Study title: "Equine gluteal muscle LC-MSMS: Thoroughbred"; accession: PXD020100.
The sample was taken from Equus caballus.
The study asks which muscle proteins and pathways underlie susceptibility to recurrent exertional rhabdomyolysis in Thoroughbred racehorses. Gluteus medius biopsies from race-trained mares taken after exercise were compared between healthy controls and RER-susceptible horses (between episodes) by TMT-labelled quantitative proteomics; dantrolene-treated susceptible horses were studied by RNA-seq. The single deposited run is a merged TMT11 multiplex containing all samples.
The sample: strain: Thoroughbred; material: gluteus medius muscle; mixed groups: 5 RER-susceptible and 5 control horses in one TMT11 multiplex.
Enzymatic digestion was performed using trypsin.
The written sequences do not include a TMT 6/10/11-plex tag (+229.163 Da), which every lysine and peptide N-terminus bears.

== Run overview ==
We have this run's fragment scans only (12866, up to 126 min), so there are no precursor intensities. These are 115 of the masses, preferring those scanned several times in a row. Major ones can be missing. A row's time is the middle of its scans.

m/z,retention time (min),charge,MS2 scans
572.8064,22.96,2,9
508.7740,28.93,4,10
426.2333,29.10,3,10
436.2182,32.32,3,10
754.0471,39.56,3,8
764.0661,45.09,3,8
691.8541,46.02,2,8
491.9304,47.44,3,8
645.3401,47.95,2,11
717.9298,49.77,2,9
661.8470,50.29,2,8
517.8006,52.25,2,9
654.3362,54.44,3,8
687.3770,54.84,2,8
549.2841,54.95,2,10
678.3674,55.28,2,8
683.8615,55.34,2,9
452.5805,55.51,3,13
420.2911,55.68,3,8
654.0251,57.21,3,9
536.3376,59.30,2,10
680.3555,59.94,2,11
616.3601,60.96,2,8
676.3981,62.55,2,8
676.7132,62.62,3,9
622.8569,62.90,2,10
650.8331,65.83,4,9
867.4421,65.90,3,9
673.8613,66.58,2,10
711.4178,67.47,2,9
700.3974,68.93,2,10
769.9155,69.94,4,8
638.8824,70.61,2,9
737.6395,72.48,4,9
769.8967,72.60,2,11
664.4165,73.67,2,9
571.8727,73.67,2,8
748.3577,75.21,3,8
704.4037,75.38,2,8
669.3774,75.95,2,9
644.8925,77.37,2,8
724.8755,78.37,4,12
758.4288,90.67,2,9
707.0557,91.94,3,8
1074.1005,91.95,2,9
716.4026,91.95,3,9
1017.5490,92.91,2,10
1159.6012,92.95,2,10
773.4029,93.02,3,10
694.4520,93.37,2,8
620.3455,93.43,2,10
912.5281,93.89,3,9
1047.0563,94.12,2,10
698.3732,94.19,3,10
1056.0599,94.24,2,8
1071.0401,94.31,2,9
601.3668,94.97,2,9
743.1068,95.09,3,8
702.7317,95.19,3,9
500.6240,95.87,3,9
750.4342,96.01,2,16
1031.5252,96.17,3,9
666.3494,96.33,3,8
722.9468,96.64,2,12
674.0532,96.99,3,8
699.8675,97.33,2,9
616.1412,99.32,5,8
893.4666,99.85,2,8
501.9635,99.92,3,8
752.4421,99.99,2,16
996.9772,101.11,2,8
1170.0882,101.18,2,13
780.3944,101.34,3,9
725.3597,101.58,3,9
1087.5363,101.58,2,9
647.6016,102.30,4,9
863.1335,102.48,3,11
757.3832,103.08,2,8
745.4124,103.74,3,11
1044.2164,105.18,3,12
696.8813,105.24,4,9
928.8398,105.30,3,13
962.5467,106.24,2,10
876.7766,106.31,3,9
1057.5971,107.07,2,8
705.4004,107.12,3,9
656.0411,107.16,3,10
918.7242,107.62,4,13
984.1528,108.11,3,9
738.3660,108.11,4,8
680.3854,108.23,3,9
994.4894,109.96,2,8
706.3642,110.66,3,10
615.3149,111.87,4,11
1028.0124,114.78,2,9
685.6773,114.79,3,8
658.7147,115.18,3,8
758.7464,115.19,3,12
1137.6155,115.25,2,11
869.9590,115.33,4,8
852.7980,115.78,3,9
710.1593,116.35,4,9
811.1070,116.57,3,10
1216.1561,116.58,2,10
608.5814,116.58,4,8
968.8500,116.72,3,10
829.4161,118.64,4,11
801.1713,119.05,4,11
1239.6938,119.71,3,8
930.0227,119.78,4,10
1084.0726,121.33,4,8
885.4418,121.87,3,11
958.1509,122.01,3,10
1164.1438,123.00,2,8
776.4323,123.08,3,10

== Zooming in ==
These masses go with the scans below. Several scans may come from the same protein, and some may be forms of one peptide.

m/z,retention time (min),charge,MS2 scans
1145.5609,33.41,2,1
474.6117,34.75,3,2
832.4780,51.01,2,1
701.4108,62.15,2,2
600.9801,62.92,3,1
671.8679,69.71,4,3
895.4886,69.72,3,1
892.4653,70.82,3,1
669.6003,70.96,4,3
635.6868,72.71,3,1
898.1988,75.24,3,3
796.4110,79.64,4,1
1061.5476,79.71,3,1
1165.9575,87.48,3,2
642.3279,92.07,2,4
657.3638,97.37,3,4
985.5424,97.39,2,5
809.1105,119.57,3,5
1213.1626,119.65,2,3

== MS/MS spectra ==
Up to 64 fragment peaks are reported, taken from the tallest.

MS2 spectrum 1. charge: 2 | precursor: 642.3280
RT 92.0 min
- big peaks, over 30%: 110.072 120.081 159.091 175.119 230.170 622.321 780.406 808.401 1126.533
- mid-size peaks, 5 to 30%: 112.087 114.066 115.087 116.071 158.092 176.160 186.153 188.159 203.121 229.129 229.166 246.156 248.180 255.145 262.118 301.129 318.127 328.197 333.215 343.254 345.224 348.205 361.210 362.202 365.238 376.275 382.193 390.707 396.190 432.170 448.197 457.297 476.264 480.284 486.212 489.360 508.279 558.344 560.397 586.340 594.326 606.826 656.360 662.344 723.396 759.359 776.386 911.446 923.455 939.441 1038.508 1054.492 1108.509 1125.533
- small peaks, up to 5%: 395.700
Top candidate: MFNWMVAR
Estimated probability: 0.99
Explained peaks: 112.087 = R-NH3 immonium, 120.081 = F immonium, 158.092 = y1-NH3, 159.091 = W immonium, 175.119 = y1, 229.129 = y2-NH3, 230.170 = intact tag, 246.156 = y2, 262.118 = int(FN), 301.129 = int(NW), 318.127 = int(WM), 328.197 = y3-NH3, 333.215 = a1, 345.224 = y3, 361.210 = b1, 432.170 = int(NWM), 448.197 = int(FNW), 476.264 = y4, 480.284 = a2, 508.279 = b2, 594.326 = a3, 622.321 = b3, 662.344 = y5, 759.359 = y6-NH3, 776.386 = y6, 780.406 = a4, 808.401 = b4, 911.446 = a5, 923.455 = y7, 939.441 = b5, 1038.508 = b6

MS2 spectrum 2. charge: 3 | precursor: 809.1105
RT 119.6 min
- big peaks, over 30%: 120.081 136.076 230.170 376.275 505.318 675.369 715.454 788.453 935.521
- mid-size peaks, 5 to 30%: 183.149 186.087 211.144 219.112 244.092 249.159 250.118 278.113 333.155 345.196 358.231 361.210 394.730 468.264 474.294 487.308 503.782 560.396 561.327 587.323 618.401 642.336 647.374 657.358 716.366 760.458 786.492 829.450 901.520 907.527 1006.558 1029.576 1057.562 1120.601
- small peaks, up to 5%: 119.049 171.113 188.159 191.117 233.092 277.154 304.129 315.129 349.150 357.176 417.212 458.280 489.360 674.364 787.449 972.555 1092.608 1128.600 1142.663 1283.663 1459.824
Top candidate: MLSNLFANYLGADAPIEK
Estimated probability: 0.99
Explained peaks: 120.081 = F immonium, 136.076 = Y immonium, 171.113 = int(LG), 183.149 = int(PI-CO), 186.087 = int(AN), 191.117 = int(FA-CO), 211.144 = int(PI), 219.112 = int(FA), 230.170 = intact tag, 244.092 = int(GAD), 249.159 = int(YL-CO), 250.118 = int(NY-CO), 277.154 = int(YL), 278.113 = int(NY), 315.129 = int(GADA), 333.155 = int(FAN), 349.150 = int(ANY), 357.176 = int(LGAD), 358.231 = y4(2+), 361.210 = b1, 376.275 = y1, 474.294 = b2, 487.308 = y2-H2O, 505.318 = y2, 561.327 = b3, 618.401 = y3, 647.374 = a4, 657.358 = b4-H2O, 675.369 = b4, 715.454 = y4, 760.458 = a5, 786.492 = y5, 788.453 = b5, 901.520 = y6, 907.527 = a6, 935.521 = b6, 972.555 = y7, 1006.558 = b7, 1029.576 = y8, 1092.608 = a8, 1120.601 = b8, 1142.663 = y9, 1283.663 = b9
Likely co-fragmented peptide: DIEEIIDALK, 2+, precursor 808.98. Ions: 458.280 = b2, 489.360 = y2, 560.396 = y3, 587.323 = b3, 716.366 = b4, 829.450 = b5, 1057.562 = b7, 1128.600 = b8

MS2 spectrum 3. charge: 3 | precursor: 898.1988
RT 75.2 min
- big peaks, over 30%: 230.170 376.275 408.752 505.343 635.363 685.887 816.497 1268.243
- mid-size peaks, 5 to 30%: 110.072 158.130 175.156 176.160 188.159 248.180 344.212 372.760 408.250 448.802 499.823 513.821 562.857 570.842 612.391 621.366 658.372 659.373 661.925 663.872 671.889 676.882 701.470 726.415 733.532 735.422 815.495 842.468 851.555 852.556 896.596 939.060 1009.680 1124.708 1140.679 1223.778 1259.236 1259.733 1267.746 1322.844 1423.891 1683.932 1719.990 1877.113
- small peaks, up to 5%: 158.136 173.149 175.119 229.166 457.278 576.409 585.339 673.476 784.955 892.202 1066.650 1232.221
Top candidate: NKDPLNETVVDLYKK
Estimated probability: 0.99
Explained peaks: 230.170 = intact tag, 344.212 = b1, 376.275 = y1, 408.752 = b3(2+), 448.802 = y3(2+), 457.278 = b4(2+), 505.343 = y4(2+), 513.821 = b5(2+), 562.857 = y5(2+), 570.842 = b6(2+), 612.391 = y6(2+), 635.363 = b7(2+), 661.925 = y7(2+), 673.476 = a2, 676.882 = b8-H2O(2+), 685.887 = b8(2+), 701.470 = b2, 726.415 = b9-H2O(2+), 733.532 = y2, 735.422 = b9(2+), 784.955 = b10(2+), 816.497 = b3, 842.468 = b11(2+), 892.202 = prec-H2O(3+), 896.596 = y3, 939.060 = y12(2+), 1009.680 = y4, 1124.708 = y5, 1140.679 = b6, 1223.778 = y6, 1322.844 = y7, 1423.891 = y8, 1683.932 = b11, 1877.113 = y12

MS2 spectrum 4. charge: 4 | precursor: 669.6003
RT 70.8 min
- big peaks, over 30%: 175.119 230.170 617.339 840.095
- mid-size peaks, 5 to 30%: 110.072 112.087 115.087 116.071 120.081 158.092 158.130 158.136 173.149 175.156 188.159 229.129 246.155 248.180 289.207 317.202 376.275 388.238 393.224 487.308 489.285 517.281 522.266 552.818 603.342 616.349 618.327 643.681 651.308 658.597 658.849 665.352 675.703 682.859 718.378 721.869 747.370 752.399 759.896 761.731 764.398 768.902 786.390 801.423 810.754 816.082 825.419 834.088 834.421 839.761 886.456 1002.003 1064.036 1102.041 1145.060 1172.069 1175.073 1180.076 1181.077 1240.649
Top candidate: SAETEKEMATMKEEFAR
Estimated probability: 0.99
Explained peaks: 112.087 = R-NH3 immonium, 120.081 = F immonium, 158.092 = y1-NH3, 175.119 = y1, 229.129 = y2-NH3, 230.170 = intact tag, 246.155 = y2, 289.207 = a1, 317.202 = b1, 388.238 = b2, 393.224 = y3, 487.308 = int(EK), 489.285 = a3, 517.281 = b3, 522.266 = y4, 552.818 = b6(2+), 616.349 = int(EKE), 617.339 = b7(2+), 618.327 = b4, 643.681 = y12(3+), 651.308 = y5, 665.352 = prec-NH3(4+), 675.703 = b12(3+), 682.859 = b8(2+), 718.378 = b9(2+), 721.869 = y10(2+), 747.370 = b5, 759.896 = b10-H2O(2+), 761.731 = b14(3+), 768.902 = b10(2+), 786.390 = y11(2+), 810.754 = b15(3+), 825.419 = b11-H2O(2+), 834.421 = b11(2+), 1240.649 = y8

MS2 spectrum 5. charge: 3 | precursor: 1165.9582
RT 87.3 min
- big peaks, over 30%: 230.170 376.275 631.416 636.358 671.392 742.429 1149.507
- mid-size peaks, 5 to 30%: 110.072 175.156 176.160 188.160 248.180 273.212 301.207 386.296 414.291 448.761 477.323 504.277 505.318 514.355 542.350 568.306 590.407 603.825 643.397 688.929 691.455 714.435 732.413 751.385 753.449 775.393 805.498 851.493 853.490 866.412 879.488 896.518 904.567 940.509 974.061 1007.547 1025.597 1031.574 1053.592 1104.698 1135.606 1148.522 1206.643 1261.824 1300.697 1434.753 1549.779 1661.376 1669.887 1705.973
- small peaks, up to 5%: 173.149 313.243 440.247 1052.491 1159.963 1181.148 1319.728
Top candidate: ALQEAHQQALDDLQAEEDKVNTLTK
Estimated probability: 0.99
Explained peaks: 110.072 = H immonium, 230.170 = intact tag, 273.212 = a1, 301.207 = b1, 376.275 = y1, 386.296 = a2, 414.291 = b2, 440.247 = b6(2+), 477.323 = y2, 504.277 = b7(2+), 514.355 = a3, 542.350 = b3, 568.306 = b8(2+), 590.407 = y3, 603.825 = b9(2+), 631.416 = y7(2+), 643.397 = a4, 671.392 = b4, 688.929 = y8(2+), 691.455 = y4, 714.435 = a5, 742.429 = b5, 753.449 = y9(2+), 775.393 = b12(2+), 805.498 = y5, 851.493 = a6, 853.490 = y11(2+), 879.488 = b6, 904.567 = y6, 974.061 = y13(2+), 1007.547 = b7, 1031.574 = y14(2+), 1135.606 = b8, 1159.963 = prec-H2O(3+), 1181.148 = y17(2+), 1206.643 = b9, 1261.824 = y7, 1300.697 = y19-NH3(2+), 1319.728 = b10, 1434.753 = b11, 1549.779 = b12, 1705.973 = y11

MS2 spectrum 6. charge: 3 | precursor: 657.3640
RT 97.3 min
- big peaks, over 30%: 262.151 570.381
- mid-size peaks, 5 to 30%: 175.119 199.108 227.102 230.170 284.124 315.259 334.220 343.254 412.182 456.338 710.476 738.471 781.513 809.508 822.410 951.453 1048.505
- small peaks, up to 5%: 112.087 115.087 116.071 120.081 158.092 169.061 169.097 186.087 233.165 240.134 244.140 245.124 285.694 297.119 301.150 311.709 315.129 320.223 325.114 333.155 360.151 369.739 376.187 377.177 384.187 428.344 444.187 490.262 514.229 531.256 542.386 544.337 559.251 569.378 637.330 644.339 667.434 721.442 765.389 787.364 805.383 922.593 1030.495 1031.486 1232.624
Top candidate: ILNPAAIPEGQFIDSR
Estimated probability: 0.99
Explained peaks: 112.087 = R-NH3 immonium, 120.081 = F immonium, 158.092 = y1-NH3, 169.097 = int(PA), 175.119 = y1, 186.087 = int(GQ), 199.108 = int(PE-CO), 227.102 = int(PE), 230.170 = intact tag, 240.134 = int(PAA), 244.140 = y2-H2O, 245.124 = y2-NH3, 262.151 = y2, 284.124 = int(PEG), 297.119 = int(EGQ-H2O), 315.129 = int(EGQ), 315.259 = a1, 333.155 = int(GQF), 343.254 = b1, 360.151 = y3-NH3, 376.187 = int(FID), 377.177 = y3, 412.182 = int(PEGQ), 428.344 = a2, 456.338 = b2, 490.262 = y4, 542.386 = a3, 559.251 = int(PEGQF), 570.381 = b3, 637.330 = y5, 667.434 = b4, 710.476 = a5, 721.442 = b5-NH3, 738.471 = b5, 765.389 = y6, 781.513 = a6, 805.383 = y7-NH3, 809.508 = b6, 822.410 = y7, 922.593 = b7, 951.453 = y8, 1030.495 = y9-H2O, 1031.486 = y9-NH3, 1048.505 = y9, 1232.624 = y11

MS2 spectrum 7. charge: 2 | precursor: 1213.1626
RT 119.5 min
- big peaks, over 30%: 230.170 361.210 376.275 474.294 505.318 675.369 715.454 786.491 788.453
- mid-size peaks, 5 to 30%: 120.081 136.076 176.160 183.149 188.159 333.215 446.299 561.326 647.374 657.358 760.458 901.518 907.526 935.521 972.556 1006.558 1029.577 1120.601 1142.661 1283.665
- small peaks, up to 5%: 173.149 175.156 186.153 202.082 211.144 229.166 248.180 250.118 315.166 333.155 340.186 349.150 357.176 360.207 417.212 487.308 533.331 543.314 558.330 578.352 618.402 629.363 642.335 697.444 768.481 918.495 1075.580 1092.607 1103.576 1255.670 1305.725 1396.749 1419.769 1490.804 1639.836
Same neutral mass as scan 2, at another charge and at about the same time. The peaks in common include scan 2's y2, y3, y4, y5, y6, y7, y8 and y9.
Top candidate: MLSNLFANYLGADAPIEK
Estimated probability: 0.99
Explained peaks: 120.081 = F immonium, 136.076 = Y immonium, 183.149 = int(PI-CO), 202.082 = int(SN), 211.144 = int(PI), 230.170 = intact tag, 315.166 = int(LSN), 333.155 = int(FAN), 333.215 = a1, 340.186 = int(PIE), 349.150 = int(ANY), 357.176 = int(LGAD), 361.210 = b1, 376.275 = y1, 446.299 = a2, 474.294 = b2, 487.308 = y2-H2O, 505.318 = y2, 533.331 = a3, 543.314 = b3-H2O, 561.326 = b3, 618.402 = y3, 647.374 = a4, 657.358 = b4-H2O, 675.369 = b4, 697.444 = y4-H2O, 715.454 = y4, 760.458 = a5, 768.481 = y5-H2O, 786.491 = y5, 788.453 = b5, 901.518 = y6, 907.526 = a6, 918.495 = b6-NH3, 935.521 = b6, 972.556 = y7, 1006.558 = b7, 1029.577 = y8, 1092.607 = a8, 1103.576 = b8-NH3, 1120.601 = b8, 1142.661 = y9, 1255.670 = a9, 1283.665 = b9, 1305.725 = y10, 1396.749 = b10, 1419.769 = y11, 1490.804 = y12, 1639.836 = b13

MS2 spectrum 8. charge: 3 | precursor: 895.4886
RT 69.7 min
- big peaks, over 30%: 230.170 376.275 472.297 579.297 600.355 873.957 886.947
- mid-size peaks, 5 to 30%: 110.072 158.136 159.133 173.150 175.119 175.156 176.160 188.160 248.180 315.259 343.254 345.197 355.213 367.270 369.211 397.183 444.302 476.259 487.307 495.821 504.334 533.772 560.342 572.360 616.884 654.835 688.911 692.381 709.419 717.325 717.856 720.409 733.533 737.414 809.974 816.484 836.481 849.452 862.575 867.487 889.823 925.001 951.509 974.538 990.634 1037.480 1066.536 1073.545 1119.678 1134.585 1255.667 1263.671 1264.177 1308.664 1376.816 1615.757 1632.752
Top candidate: LEQHVDDLEGSLEQEKK
Estimated probability: 0.99
Explained peaks: 110.072 = H immonium, 230.170 = intact tag, 315.259 = a1, 343.254 = b1, 367.270 = y2(2+), 369.211 = b4(2+), 376.275 = y1, 444.302 = a2, 472.297 = b2, 476.259 = b6(2+), 487.307 = y4-NH3(2+), 495.821 = y4(2+), 533.772 = b7(2+), 560.342 = y5(2+), 572.360 = a3, 600.355 = b3, 616.884 = y6(2+), 654.835 = b9(2+), 688.911 = y8(2+), 709.419 = a4, 717.856 = b11-H2O(2+), 733.533 = y2, 737.414 = b4, 809.974 = y10(2+), 836.481 = b5, 862.575 = y3, 867.487 = y11(2+), 889.823 = prec-NH3(3+), 925.001 = y12(2+), 951.509 = b6, 974.538 = y13(2+), 990.634 = y4, 1066.536 = b7, 1119.678 = y5, 1308.664 = b9, 1376.816 = y8

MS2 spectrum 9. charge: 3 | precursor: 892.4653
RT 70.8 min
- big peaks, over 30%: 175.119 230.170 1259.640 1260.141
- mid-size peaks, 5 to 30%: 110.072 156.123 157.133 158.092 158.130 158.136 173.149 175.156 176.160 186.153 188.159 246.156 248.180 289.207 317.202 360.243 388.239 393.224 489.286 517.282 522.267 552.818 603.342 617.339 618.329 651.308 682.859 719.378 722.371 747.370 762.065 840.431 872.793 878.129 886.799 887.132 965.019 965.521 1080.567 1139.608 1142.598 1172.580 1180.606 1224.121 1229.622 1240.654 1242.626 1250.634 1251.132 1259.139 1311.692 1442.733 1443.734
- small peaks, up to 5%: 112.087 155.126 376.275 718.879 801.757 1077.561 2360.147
Same neutral mass as scan 4, at another charge and at about the same time. Shared peaks include that scan's b7(2+), b8(2+), y1, y2, y3, y4, y5 and y8.
Top candidate: SAETEKEMATMKEEFAR
Estimated probability: 0.99
Explained peaks: 112.087 = R-NH3 immonium, 158.092 = y1-NH3, 175.119 = y1, 230.170 = intact tag, 246.156 = y2, 289.207 = a1, 317.202 = b1, 360.243 = a2, 388.239 = b2, 393.224 = y3, 489.286 = a3, 517.282 = b3, 522.267 = y4, 552.818 = b6(2+), 617.339 = b7(2+), 618.329 = b4, 651.308 = y5, 682.859 = b8(2+), 719.378 = a5, 747.370 = b5, 886.799 = prec-NH3(3+), 887.132 = prec-NH3(3+) isotope, 965.019 = y12(2+), 965.521 = y12(2+) isotope, 1139.608 = y7, 1240.654 = y8, 1242.626 = b16-NH3(2+), 1311.692 = y9, 1442.733 = y10, 1443.734 = y10 isotope

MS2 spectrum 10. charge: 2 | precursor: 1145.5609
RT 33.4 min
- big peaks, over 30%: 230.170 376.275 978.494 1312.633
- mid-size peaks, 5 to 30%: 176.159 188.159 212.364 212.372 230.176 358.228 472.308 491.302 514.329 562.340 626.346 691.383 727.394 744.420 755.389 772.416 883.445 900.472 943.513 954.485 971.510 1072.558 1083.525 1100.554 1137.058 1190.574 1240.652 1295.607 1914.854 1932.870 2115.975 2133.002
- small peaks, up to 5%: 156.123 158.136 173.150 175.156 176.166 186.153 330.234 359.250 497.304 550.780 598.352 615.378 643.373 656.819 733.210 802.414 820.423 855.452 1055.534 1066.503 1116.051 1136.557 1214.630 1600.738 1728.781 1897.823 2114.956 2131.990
Top candidate: QREEQAEPDGTEEADK
Estimated probability: 0.99
Explained peaks: 230.170 = intact tag, 330.234 = a1, 358.228 = b1, 359.250 = y1-NH3, 376.275 = y1, 491.302 = y2, 497.304 = b2-NH3, 514.329 = b2, 562.340 = y3, 615.378 = a3, 626.346 = b3-NH3, 643.373 = b3, 656.819 = b9(2+), 691.383 = y4, 744.420 = a4, 755.389 = b4-NH3, 772.416 = b4, 802.414 = y5-H2O, 820.423 = y5, 883.445 = b5-NH3, 900.472 = b5, 943.513 = a6, 954.485 = b6-NH3, 971.510 = b6, 978.494 = y7, 1072.558 = a7, 1083.525 = b7-NH3, 1100.554 = b7, 1136.557 = prec-H2O(2+), 1137.058 = prec-NH3(2+), 1190.574 = y9, 1295.607 = b9-NH3, 1312.633 = b9, 1728.781 = b13, 1897.823 = b15-NH3, 1914.854 = b15

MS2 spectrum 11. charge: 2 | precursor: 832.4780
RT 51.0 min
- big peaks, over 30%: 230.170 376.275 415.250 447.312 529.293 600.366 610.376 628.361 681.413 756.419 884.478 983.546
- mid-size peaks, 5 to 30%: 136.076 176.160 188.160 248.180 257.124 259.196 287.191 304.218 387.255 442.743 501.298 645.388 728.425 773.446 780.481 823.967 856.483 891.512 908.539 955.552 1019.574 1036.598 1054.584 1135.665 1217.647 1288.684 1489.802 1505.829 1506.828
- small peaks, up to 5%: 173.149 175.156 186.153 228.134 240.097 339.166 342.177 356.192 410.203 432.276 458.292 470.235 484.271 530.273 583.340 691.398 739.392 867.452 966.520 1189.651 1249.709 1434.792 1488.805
Top candidate: GQNVQQVAYAK
Estimated probability: 0.99
Explained peaks: 136.076 = Y immonium, 228.134 = int(VQ), 230.170 = intact tag, 257.124 = int(QQ), 259.196 = a1, 287.191 = b1, 342.177 = int(QNV), 356.192 = int(VQQ), 376.275 = y1, 387.255 = a2, 415.250 = b2, 447.312 = y2, 470.235 = int(QNVQ), 501.298 = a3, 529.293 = b3, 600.366 = a4, 610.376 = y3, 628.361 = b4, 681.413 = y4, 728.425 = a5, 739.392 = b5-NH3, 756.419 = b5, 780.481 = y5, 823.967 = prec-NH3(2+), 856.483 = a6, 867.452 = b6-NH3, 884.478 = b6, 891.512 = y6-NH3, 908.539 = y6, 955.552 = a7, 966.520 = b7-NH3, 983.546 = b7, 1019.574 = y7-NH3, 1036.598 = y7, 1054.584 = b8, 1135.665 = y8, 1189.651 = a9, 1217.647 = b9, 1249.709 = y9, 1288.684 = b10

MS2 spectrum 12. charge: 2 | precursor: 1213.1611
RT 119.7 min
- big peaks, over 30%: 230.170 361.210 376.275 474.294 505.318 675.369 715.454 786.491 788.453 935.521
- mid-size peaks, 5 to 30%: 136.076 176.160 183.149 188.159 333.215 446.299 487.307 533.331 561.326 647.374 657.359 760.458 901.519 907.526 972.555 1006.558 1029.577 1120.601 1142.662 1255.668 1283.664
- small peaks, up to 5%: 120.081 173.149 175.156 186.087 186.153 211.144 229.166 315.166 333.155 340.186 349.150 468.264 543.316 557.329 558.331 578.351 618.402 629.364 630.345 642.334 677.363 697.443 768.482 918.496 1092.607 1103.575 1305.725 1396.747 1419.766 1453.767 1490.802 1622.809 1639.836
The same neutral mass as scan 2, at another charge and at about the same time. Recurring here: that scan's y2, y3, y4, y5, y6, y7, y8 and y9.
Top candidate: MLSNLFANYLGADAPIEK
Estimated probability: 0.99
Explained peaks: 120.081 = F immonium, 136.076 = Y immonium, 183.149 = int(PI-CO), 186.087 = int(AN), 211.144 = int(PI), 230.170 = intact tag, 315.166 = int(LSN), 333.155 = int(FAN), 333.215 = a1, 340.186 = int(PIE), 349.150 = int(ANY), 361.210 = b1, 376.275 = y1, 446.299 = a2, 474.294 = b2, 487.307 = y2-H2O, 505.318 = y2, 533.331 = a3, 543.316 = b3-H2O, 561.326 = b3, 618.402 = y3, 647.374 = a4, 657.359 = b4-H2O, 675.369 = b4, 697.443 = y4-H2O, 715.454 = y4, 760.458 = a5, 768.482 = y5-H2O, 786.491 = y5, 788.453 = b5, 901.519 = y6, 907.526 = a6, 918.496 = b6-NH3, 935.521 = b6, 972.555 = y7, 1006.558 = b7, 1029.577 = y8, 1092.607 = a8, 1103.575 = b8-NH3, 1120.601 = b8, 1142.662 = y9, 1255.668 = a9, 1283.664 = b9, 1305.725 = y10, 1396.747 = b10, 1419.766 = y11, 1453.767 = b11, 1490.802 = y12, 1622.809 = b13-NH3, 1639.836 = b13

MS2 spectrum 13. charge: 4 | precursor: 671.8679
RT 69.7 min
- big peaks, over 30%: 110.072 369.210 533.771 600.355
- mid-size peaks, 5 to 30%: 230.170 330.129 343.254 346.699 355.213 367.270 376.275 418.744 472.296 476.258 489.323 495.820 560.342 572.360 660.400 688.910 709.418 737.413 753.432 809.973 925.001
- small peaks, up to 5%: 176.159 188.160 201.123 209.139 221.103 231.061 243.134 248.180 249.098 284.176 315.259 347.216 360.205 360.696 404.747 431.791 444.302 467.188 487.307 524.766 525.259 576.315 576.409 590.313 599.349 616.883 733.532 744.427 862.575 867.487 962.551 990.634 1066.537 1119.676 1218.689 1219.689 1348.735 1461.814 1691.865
Same neutral mass as scan 8, at another charge and at about the same time. Recurring here: scan 8's y4(2+), y5, y5(2+), y6(2+), y8(2+), y10(2+), y11(2+) and y12(2+).
Top candidate: LEQHVDDLEGSLEQEKK
Estimated probability: 0.99
Explained peaks: 110.072 = H immonium, 201.123 = int(SL), 230.170 = intact tag, 231.061 = int(DD), 243.134 = int(LE), 315.259 = a1, 330.129 = int(VDD), 343.254 = b1, 360.205 = b4-H2O(2+), 360.696 = b4-NH3(2+), 367.270 = y2(2+), 369.210 = b4(2+), 376.275 = y1, 418.744 = b5(2+), 431.791 = y3(2+), 444.302 = a2, 467.188 = int(HVDD), 472.296 = b2, 476.258 = b6(2+), 487.307 = y4-NH3(2+), 495.820 = y4(2+), 524.766 = b7-H2O(2+), 525.259 = b7-NH3(2+), 533.771 = b7(2+), 560.342 = y5(2+), 572.360 = a3, 590.313 = b8(2+), 600.355 = b3, 616.883 = y6(2+), 660.400 = y7(2+), 688.910 = y8(2+), 709.418 = a4, 733.532 = y2, 737.413 = b4, 744.427 = y9-H2O(2+), 753.432 = y9(2+), 809.973 = y10(2+), 862.575 = y3, 867.487 = y11(2+), 925.001 = y12(2+), 990.634 = y4, 1066.537 = b7, 1119.676 = y5

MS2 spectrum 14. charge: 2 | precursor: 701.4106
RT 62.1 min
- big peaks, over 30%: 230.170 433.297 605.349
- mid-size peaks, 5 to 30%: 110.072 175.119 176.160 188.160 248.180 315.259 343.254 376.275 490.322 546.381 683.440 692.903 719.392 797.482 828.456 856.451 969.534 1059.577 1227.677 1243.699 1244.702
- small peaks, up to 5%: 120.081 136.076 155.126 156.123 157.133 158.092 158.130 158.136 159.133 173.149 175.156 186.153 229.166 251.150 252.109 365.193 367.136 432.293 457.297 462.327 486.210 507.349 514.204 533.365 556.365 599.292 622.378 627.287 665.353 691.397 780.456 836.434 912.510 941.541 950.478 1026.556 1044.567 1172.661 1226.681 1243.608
Top candidate: LFDNHLGK
Estimated probability: 0.99
Explained peaks: 110.072 = H immonium, 120.081 = F immonium, 230.170 = intact tag, 251.150 = int(HL), 252.109 = int(NH), 315.259 = a1, 343.254 = b1, 365.193 = int(NHL), 367.136 = int(DNH), 376.275 = y1, 433.297 = y2, 462.327 = a2, 490.322 = b2, 514.204 = int(FDNH), 546.381 = y3, 605.349 = b3, 683.440 = y4, 691.397 = a4, 692.903 = prec-NH3(2+), 719.392 = b4, 780.456 = y5-NH3, 797.482 = y5, 828.456 = a5, 856.451 = b5, 912.510 = y6, 941.541 = a6, 969.534 = b6, 1026.556 = b7, 1059.577 = y7

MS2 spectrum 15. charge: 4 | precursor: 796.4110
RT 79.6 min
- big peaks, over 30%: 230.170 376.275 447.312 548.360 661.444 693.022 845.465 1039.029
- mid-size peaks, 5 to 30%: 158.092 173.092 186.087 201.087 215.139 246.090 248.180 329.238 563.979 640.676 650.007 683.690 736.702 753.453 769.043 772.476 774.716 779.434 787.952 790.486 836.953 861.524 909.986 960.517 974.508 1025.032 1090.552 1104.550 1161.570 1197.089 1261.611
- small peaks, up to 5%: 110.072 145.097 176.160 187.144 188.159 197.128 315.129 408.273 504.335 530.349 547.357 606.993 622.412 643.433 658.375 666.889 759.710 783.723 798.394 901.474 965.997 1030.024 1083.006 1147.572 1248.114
Top candidate: VKEMTERLEDEEEMNAELTAK
Estimated probability: 0.99
Explained peaks: 145.097 = int(TA-CO), 158.092 = int(NA-CO), 173.092 = int(TA), 186.087 = int(NA), 187.144 = int(LT-CO), 197.128 = int(LT-H2O), 201.087 = int(AE), 215.139 = int(LT), 230.170 = intact tag, 246.090 = int(MN), 315.129 = int(NAE), 329.238 = b1, 376.275 = y1, 408.273 = b3(2+), 447.312 = y2, 530.349 = y3-H2O, 548.360 = y3, 563.979 = b10(3+), 606.993 = b11(3+), 643.433 = y4-H2O, 650.007 = b12(3+), 658.375 = b7-NH3(2+), 661.444 = y4, 666.889 = b7(2+), 693.022 = b13(3+), 736.702 = b14(3+), 772.476 = y5-H2O, 774.716 = b15(3+), 779.434 = b9-NH3(2+), 787.952 = b9(2+), 790.486 = y5, 798.394 = b16(3+), 836.953 = b10-NH3(2+), 845.465 = b10(2+), 861.524 = y6, 901.474 = b11-NH3(2+), 909.986 = b11(2+), 965.997 = b12-NH3(2+), 974.508 = b12(2+), 1030.024 = b13-H2O(2+), 1039.029 = b13(2+), 1104.550 = b14(2+), 1161.570 = b15(2+), 1197.089 = b16(2+), 1261.611 = b17(2+)

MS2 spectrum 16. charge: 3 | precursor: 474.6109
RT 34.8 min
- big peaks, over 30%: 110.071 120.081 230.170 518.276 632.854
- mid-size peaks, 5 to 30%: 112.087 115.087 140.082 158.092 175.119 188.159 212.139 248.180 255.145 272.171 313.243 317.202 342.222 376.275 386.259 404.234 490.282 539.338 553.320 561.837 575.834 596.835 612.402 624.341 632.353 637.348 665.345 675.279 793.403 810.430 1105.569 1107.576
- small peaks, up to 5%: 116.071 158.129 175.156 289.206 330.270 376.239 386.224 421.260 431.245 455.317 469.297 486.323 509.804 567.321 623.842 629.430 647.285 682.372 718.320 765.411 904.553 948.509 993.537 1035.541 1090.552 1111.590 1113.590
Top candidate: SSNFQKPR
Estimated probability: 0.99
Explained peaks: 112.087 = R-NH3 immonium, 120.081 = F immonium, 158.092 = y1-NH3, 175.119 = y1, 230.170 = intact tag, 255.145 = y2-NH3, 272.171 = y2, 289.206 = a1, 317.202 = b1, 376.239 = a2, 386.224 = b2-H2O, 404.234 = b2, 490.282 = a3, 509.804 = y6(2+), 518.276 = b3, 553.320 = y7(2+), 567.321 = b6-NH3(2+), 575.834 = b6(2+), 612.402 = y3-NH3, 629.430 = y3, 637.348 = a4, 665.345 = b4, 765.411 = a5, 793.403 = b5, 904.553 = y5

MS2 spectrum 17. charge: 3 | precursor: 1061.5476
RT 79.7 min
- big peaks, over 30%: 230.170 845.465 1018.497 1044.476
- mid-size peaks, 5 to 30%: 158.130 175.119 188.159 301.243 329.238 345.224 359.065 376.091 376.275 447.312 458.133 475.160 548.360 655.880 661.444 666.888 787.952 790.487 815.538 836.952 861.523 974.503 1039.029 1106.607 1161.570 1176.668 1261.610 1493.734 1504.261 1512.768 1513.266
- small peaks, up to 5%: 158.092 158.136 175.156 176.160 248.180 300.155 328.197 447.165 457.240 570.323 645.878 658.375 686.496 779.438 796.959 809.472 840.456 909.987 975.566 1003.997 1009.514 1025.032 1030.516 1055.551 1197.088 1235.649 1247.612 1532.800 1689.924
The same neutral mass as scan 15, in a different charge state and at about the same time. The peaks in common include that scan's b16(2+), b17(2+), y1, y2, y3, y4, y5 and y6.
Top candidate: VKEMTERLEDEEEMNAELTAK
Estimated probability: 0.99
Explained peaks: 230.170 = intact tag, 301.243 = a1, 329.238 = b1, 376.275 = y1, 447.312 = y2, 548.360 = y3, 658.375 = b7-NH3(2+), 661.444 = y4, 666.888 = b7(2+), 686.496 = b2, 779.438 = b9-NH3(2+), 787.952 = b9(2+), 790.487 = y5, 815.538 = b3, 836.952 = b10-NH3(2+), 845.465 = b10(2+), 861.523 = y6, 909.987 = b11(2+), 974.503 = b12(2+), 975.566 = y7, 1003.997 = y15(2+), 1030.516 = b13-NH3(2+), 1039.029 = b13(2+), 1055.551 = prec-H2O(3+), 1106.607 = y8, 1161.570 = b15(2+), 1176.668 = b6, 1197.088 = b16(2+), 1235.649 = y9, 1261.610 = b17(2+), 1493.734 = y11, 1689.924 = b10

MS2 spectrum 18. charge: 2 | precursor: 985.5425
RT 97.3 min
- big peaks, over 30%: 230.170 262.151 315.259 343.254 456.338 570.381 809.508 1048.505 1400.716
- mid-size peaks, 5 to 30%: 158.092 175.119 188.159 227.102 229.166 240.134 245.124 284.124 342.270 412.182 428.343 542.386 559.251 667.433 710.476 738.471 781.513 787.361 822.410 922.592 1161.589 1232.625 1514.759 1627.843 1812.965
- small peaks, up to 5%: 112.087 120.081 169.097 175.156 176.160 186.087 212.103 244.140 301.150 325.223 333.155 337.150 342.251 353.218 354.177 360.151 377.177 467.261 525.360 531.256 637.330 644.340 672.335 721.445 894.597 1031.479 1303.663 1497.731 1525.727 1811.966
The same neutral mass as scan 6, in a different charge state and at about the same time. The peaks in common include that scan's b7, y1, y2, y3, y5, y7, y9 and y11.
Top candidate: ILNPAAIPEGQFIDSR
Estimated probability: 0.99
Explained peaks: 112.087 = R-NH3 immonium, 120.081 = F immonium, 158.092 = y1-NH3, 169.097 = int(PA), 175.119 = y1, 186.087 = int(GQ), 212.103 = int(NP), 227.102 = int(PE), 230.170 = intact tag, 240.134 = int(PAA), 244.140 = y2-H2O, 245.124 = y2-NH3, 262.151 = y2, 284.124 = int(PEG), 315.259 = a1, 333.155 = int(GQF), 343.254 = b1, 353.218 = int(PAAI), 354.177 = int(NPAA), 360.151 = y3-NH3, 377.177 = y3, 412.182 = int(PEGQ), 428.343 = a2, 456.338 = b2, 542.386 = a3, 559.251 = int(PEGQF), 570.381 = b3, 637.330 = y5, 667.433 = b4, 672.335 = int(PEGQFI), 710.476 = a5, 721.445 = b5-NH3, 738.471 = b5, 781.513 = a6, 809.508 = b6, 822.410 = y7, 894.597 = a7, 922.592 = b7, 1031.479 = y9-NH3, 1048.505 = y9, 1161.589 = y10, 1232.625 = y11, 1303.663 = y12, 1400.716 = y13, 1497.731 = y14-NH3, 1514.759 = y14, 1627.843 = y15

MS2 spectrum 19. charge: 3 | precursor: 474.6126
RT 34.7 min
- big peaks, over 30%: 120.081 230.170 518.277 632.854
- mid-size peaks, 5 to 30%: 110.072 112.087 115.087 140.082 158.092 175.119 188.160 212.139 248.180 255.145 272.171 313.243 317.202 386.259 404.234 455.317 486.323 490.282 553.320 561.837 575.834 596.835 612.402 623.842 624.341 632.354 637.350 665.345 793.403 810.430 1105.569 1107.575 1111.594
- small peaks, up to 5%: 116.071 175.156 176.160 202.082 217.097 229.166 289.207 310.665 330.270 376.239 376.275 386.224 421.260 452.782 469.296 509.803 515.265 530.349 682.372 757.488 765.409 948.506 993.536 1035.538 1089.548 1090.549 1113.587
The same precursor as scan 16 and at about the same time. The peaks in common include scan 16's b3, b4, b5, b6(2+), y1, y2, y6(2+) and y7(2+).
Top candidate: SSNFQKPR
Estimated probability: 0.99
Explained peaks: 112.087 = R-NH3 immonium, 120.081 = F immonium, 158.092 = y1-NH3, 175.119 = y1, 230.170 = intact tag, 255.145 = y2-NH3, 272.171 = y2, 289.207 = a1, 317.202 = b1, 376.239 = a2, 386.224 = b2-H2O, 404.234 = b2, 452.782 = y5(2+), 490.282 = a3, 509.803 = y6(2+), 518.277 = b3, 553.320 = y7(2+), 575.834 = b6(2+), 612.402 = y3-NH3, 637.350 = a4, 665.345 = b4, 757.488 = y4, 765.409 = a5, 793.403 = b5

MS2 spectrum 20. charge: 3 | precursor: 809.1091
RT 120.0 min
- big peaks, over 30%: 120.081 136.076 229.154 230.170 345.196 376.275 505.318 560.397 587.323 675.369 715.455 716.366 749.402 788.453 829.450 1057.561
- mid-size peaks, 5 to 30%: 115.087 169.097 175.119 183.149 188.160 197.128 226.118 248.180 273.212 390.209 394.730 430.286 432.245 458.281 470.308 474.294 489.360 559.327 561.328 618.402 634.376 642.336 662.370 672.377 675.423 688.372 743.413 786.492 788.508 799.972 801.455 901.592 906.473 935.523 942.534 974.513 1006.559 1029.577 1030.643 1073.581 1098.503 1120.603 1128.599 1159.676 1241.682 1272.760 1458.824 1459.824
The same neutral mass as scan 12, in a different charge state and at about the same time. Shared peaks include that scan's b7, b8, y1, y2, y3, y4, y5 and y8.
Top candidate: MLSNLFANYLGADAPIEK
Estimated probability: 0.99
Explained peaks: 120.081 = F immonium, 136.076 = Y immonium, 230.170 = intact tag, 376.275 = y1, 474.294 = b2, 505.318 = y2, 561.328 = b3, 618.402 = y3, 675.369 = b4, 715.455 = y4, 786.492 = y5, 788.453 = b5, 935.523 = b6, 1006.559 = b7, 1029.577 = y8, 1120.603 = b8
Likely co-fragmented peptide: DIEEIIDALK, 2+, precursor 808.98. Ions: 458.281 = b2, 489.360 = y2, 560.397 = y3, 587.323 = b3, 675.423 = y4, 716.366 = b4, 788.508 = y5, 829.450 = b5, 901.592 = y6, 942.534 = b6, 1057.561 = b7, 1128.599 = b8, 1159.676 = y8, 1241.682 = b9, 1272.760 = y9

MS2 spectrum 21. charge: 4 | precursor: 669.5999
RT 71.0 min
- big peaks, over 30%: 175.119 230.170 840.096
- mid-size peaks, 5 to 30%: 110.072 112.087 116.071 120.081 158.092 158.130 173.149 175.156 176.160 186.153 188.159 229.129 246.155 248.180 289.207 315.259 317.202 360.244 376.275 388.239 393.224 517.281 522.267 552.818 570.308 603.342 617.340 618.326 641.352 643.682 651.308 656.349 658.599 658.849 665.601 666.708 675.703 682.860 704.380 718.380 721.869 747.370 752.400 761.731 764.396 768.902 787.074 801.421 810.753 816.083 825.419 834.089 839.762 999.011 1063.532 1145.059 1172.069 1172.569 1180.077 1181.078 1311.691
The same precursor as scan 4 and at about the same time. The peaks in common include scan 4's b15(3+), y1, y2, y3, y4, y5, y10(2+) and y12(3+).
Top candidate: SAETEKEMATMKEEFAR
Estimated probability: 0.99
Explained peaks: 112.087 = R-NH3 immonium, 120.081 = F immonium, 158.092 = y1-NH3, 175.119 = y1, 229.129 = y2-NH3, 230.170 = intact tag, 246.155 = y2, 289.207 = a1, 317.202 = b1, 360.244 = a2, 388.239 = b2, 393.224 = y3, 517.281 = b3, 522.267 = y4, 552.818 = b6(2+), 570.308 = y7(2+), 617.340 = b7(2+), 618.326 = b4, 643.682 = y12(3+), 651.308 = y5, 656.349 = y9(2+), 675.703 = b12(3+), 682.860 = b8(2+), 718.380 = b9(2+), 721.869 = y10(2+), 747.370 = b5, 761.731 = b14(3+), 768.902 = b10(2+), 787.074 = y16(3+), 810.753 = b15(3+), 825.419 = b11-H2O(2+), 1311.691 = y9

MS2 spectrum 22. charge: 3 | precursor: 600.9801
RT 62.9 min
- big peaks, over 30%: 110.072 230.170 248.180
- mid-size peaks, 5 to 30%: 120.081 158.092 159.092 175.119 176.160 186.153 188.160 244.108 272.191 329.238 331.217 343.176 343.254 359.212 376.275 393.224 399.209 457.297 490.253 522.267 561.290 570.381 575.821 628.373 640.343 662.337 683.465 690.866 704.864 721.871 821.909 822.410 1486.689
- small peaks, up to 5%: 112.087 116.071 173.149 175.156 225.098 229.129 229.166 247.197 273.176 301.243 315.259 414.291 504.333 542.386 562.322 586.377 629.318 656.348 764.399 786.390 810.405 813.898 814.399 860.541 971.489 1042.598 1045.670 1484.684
Compared with scan 21, the neutral mass is about 874.45 Da lighter. The peaks in common include that scan's y1, y3, y4, y9(2+) and y10(2+).
Top candidate: EMATMKEEFAR
Estimated probability: 0.99
Explained peaks: 112.087 = R-NH3 immonium, 120.081 = F immonium, 158.092 = y1-NH3, 175.119 = y1, 229.129 = y2-NH3, 230.170 = intact tag, 331.217 = a1, 359.212 = b1, 393.224 = y3, 490.253 = b2, 522.267 = y4, 561.290 = b3, 575.821 = b6(2+), 640.343 = b7(2+), 656.348 = y9(2+), 662.337 = b4, 704.864 = b8(2+), 721.871 = y10(2+)

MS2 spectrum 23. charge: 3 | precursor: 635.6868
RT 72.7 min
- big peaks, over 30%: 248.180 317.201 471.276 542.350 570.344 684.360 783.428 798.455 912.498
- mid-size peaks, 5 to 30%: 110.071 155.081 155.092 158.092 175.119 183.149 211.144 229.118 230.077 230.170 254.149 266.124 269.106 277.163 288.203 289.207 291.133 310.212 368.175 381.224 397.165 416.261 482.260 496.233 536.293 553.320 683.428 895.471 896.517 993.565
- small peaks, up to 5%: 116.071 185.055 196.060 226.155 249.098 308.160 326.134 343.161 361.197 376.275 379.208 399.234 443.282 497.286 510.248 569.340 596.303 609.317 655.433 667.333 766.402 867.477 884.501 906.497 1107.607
Top candidate: SPGVIDNPLVMHQLR
Estimated probability: 0.99
Explained peaks: 110.071 = H immonium, 155.081 = int(PG), 158.092 = y1-NH3, 175.119 = y1, 183.149 = int(PL-CO), 211.144 = int(PL), 229.118 = int(ID), 230.077 = int(DN), 230.170 = intact tag, 254.149 = int(PGV), 266.124 = int(HQ), 269.106 = int(MH), 277.163 = y4(2+), 288.203 = y2, 289.207 = a1, 310.212 = int(PLV), 317.201 = b1, 343.161 = int(IDN), 368.175 = int(VMH), 379.208 = int(HQL), 397.165 = int(MHQ), 399.234 = y3-NH3, 416.261 = y3, 443.282 = a3, 471.276 = b3, 482.260 = int(PGVID), 496.233 = int(VMHQ), 497.286 = y8(2+), 510.248 = int(MHQL), 536.293 = y4-NH3, 542.350 = a4, 553.320 = y4, 570.344 = b4, 596.303 = int(PGVIDN), 655.433 = a5, 667.333 = y5-NH3, 683.428 = b5, 684.360 = y5, 766.402 = y6-NH3, 783.428 = y6, 798.455 = b6, 884.501 = a7, 895.471 = b7-NH3, 896.517 = y7, 912.498 = b7, 993.565 = y8, 1107.607 = y9

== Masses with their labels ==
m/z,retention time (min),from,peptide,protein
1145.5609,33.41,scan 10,QREEQAEPDGTEEADK,MYH7
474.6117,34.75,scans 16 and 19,SSNFQKPR,MYH7
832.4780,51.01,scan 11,GQNVQQVAYAK,MYH7
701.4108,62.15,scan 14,LFDNHLGK,MYH7
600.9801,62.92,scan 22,EMATMKEEFAR,MYH7
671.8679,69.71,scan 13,LEQHVDDLEGSLEQEKK,MYH7
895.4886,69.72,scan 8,LEQHVDDLEGSLEQEKK,MYH7
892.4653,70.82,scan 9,SAETEKEMATMKEEFAR,MYH7
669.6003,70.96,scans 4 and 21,SAETEKEMATMKEEFAR,MYH7
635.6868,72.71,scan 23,SPGVIDNPLVMHQLR,MYH7
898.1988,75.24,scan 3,NKDPLNETVVDLYKK,MYH7
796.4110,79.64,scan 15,VKEMTERLEDEEEMNAELTAK,MYH7
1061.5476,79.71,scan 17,VKEMTERLEDEEEMNAELTAK,MYH7
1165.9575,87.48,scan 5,ALQEAHQQALDDLQAEEDKVNTLTK,MYH7
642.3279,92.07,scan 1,MFNWMVAR,MYH7
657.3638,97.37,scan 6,ILNPAAIPEGQFIDSR,MYH7
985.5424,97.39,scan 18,ILNPAAIPEGQFIDSR,MYH7
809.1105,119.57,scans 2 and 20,MLSNLFANYLGADAPIEK,MYH7
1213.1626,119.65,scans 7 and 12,MLSNLFANYLGADAPIEK,MYH7

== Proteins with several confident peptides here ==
- Scans 1, 2, 3, 4, 5, 6, 7, 8, 9, 10, 11, 12, 13, 14, 15, 16, 17, 18, 19, 20, 21, 22 and 23: 14 peptides of Myosin-7 (MYH7, Q8MJU9). These scans cover residues 368-383, 414-424, 435-442, 552-567, 597-611, 616-633, 680-694, 724-739, 842-858, 919-939, 998-1022 and 1027-1043 of its 1935 residues.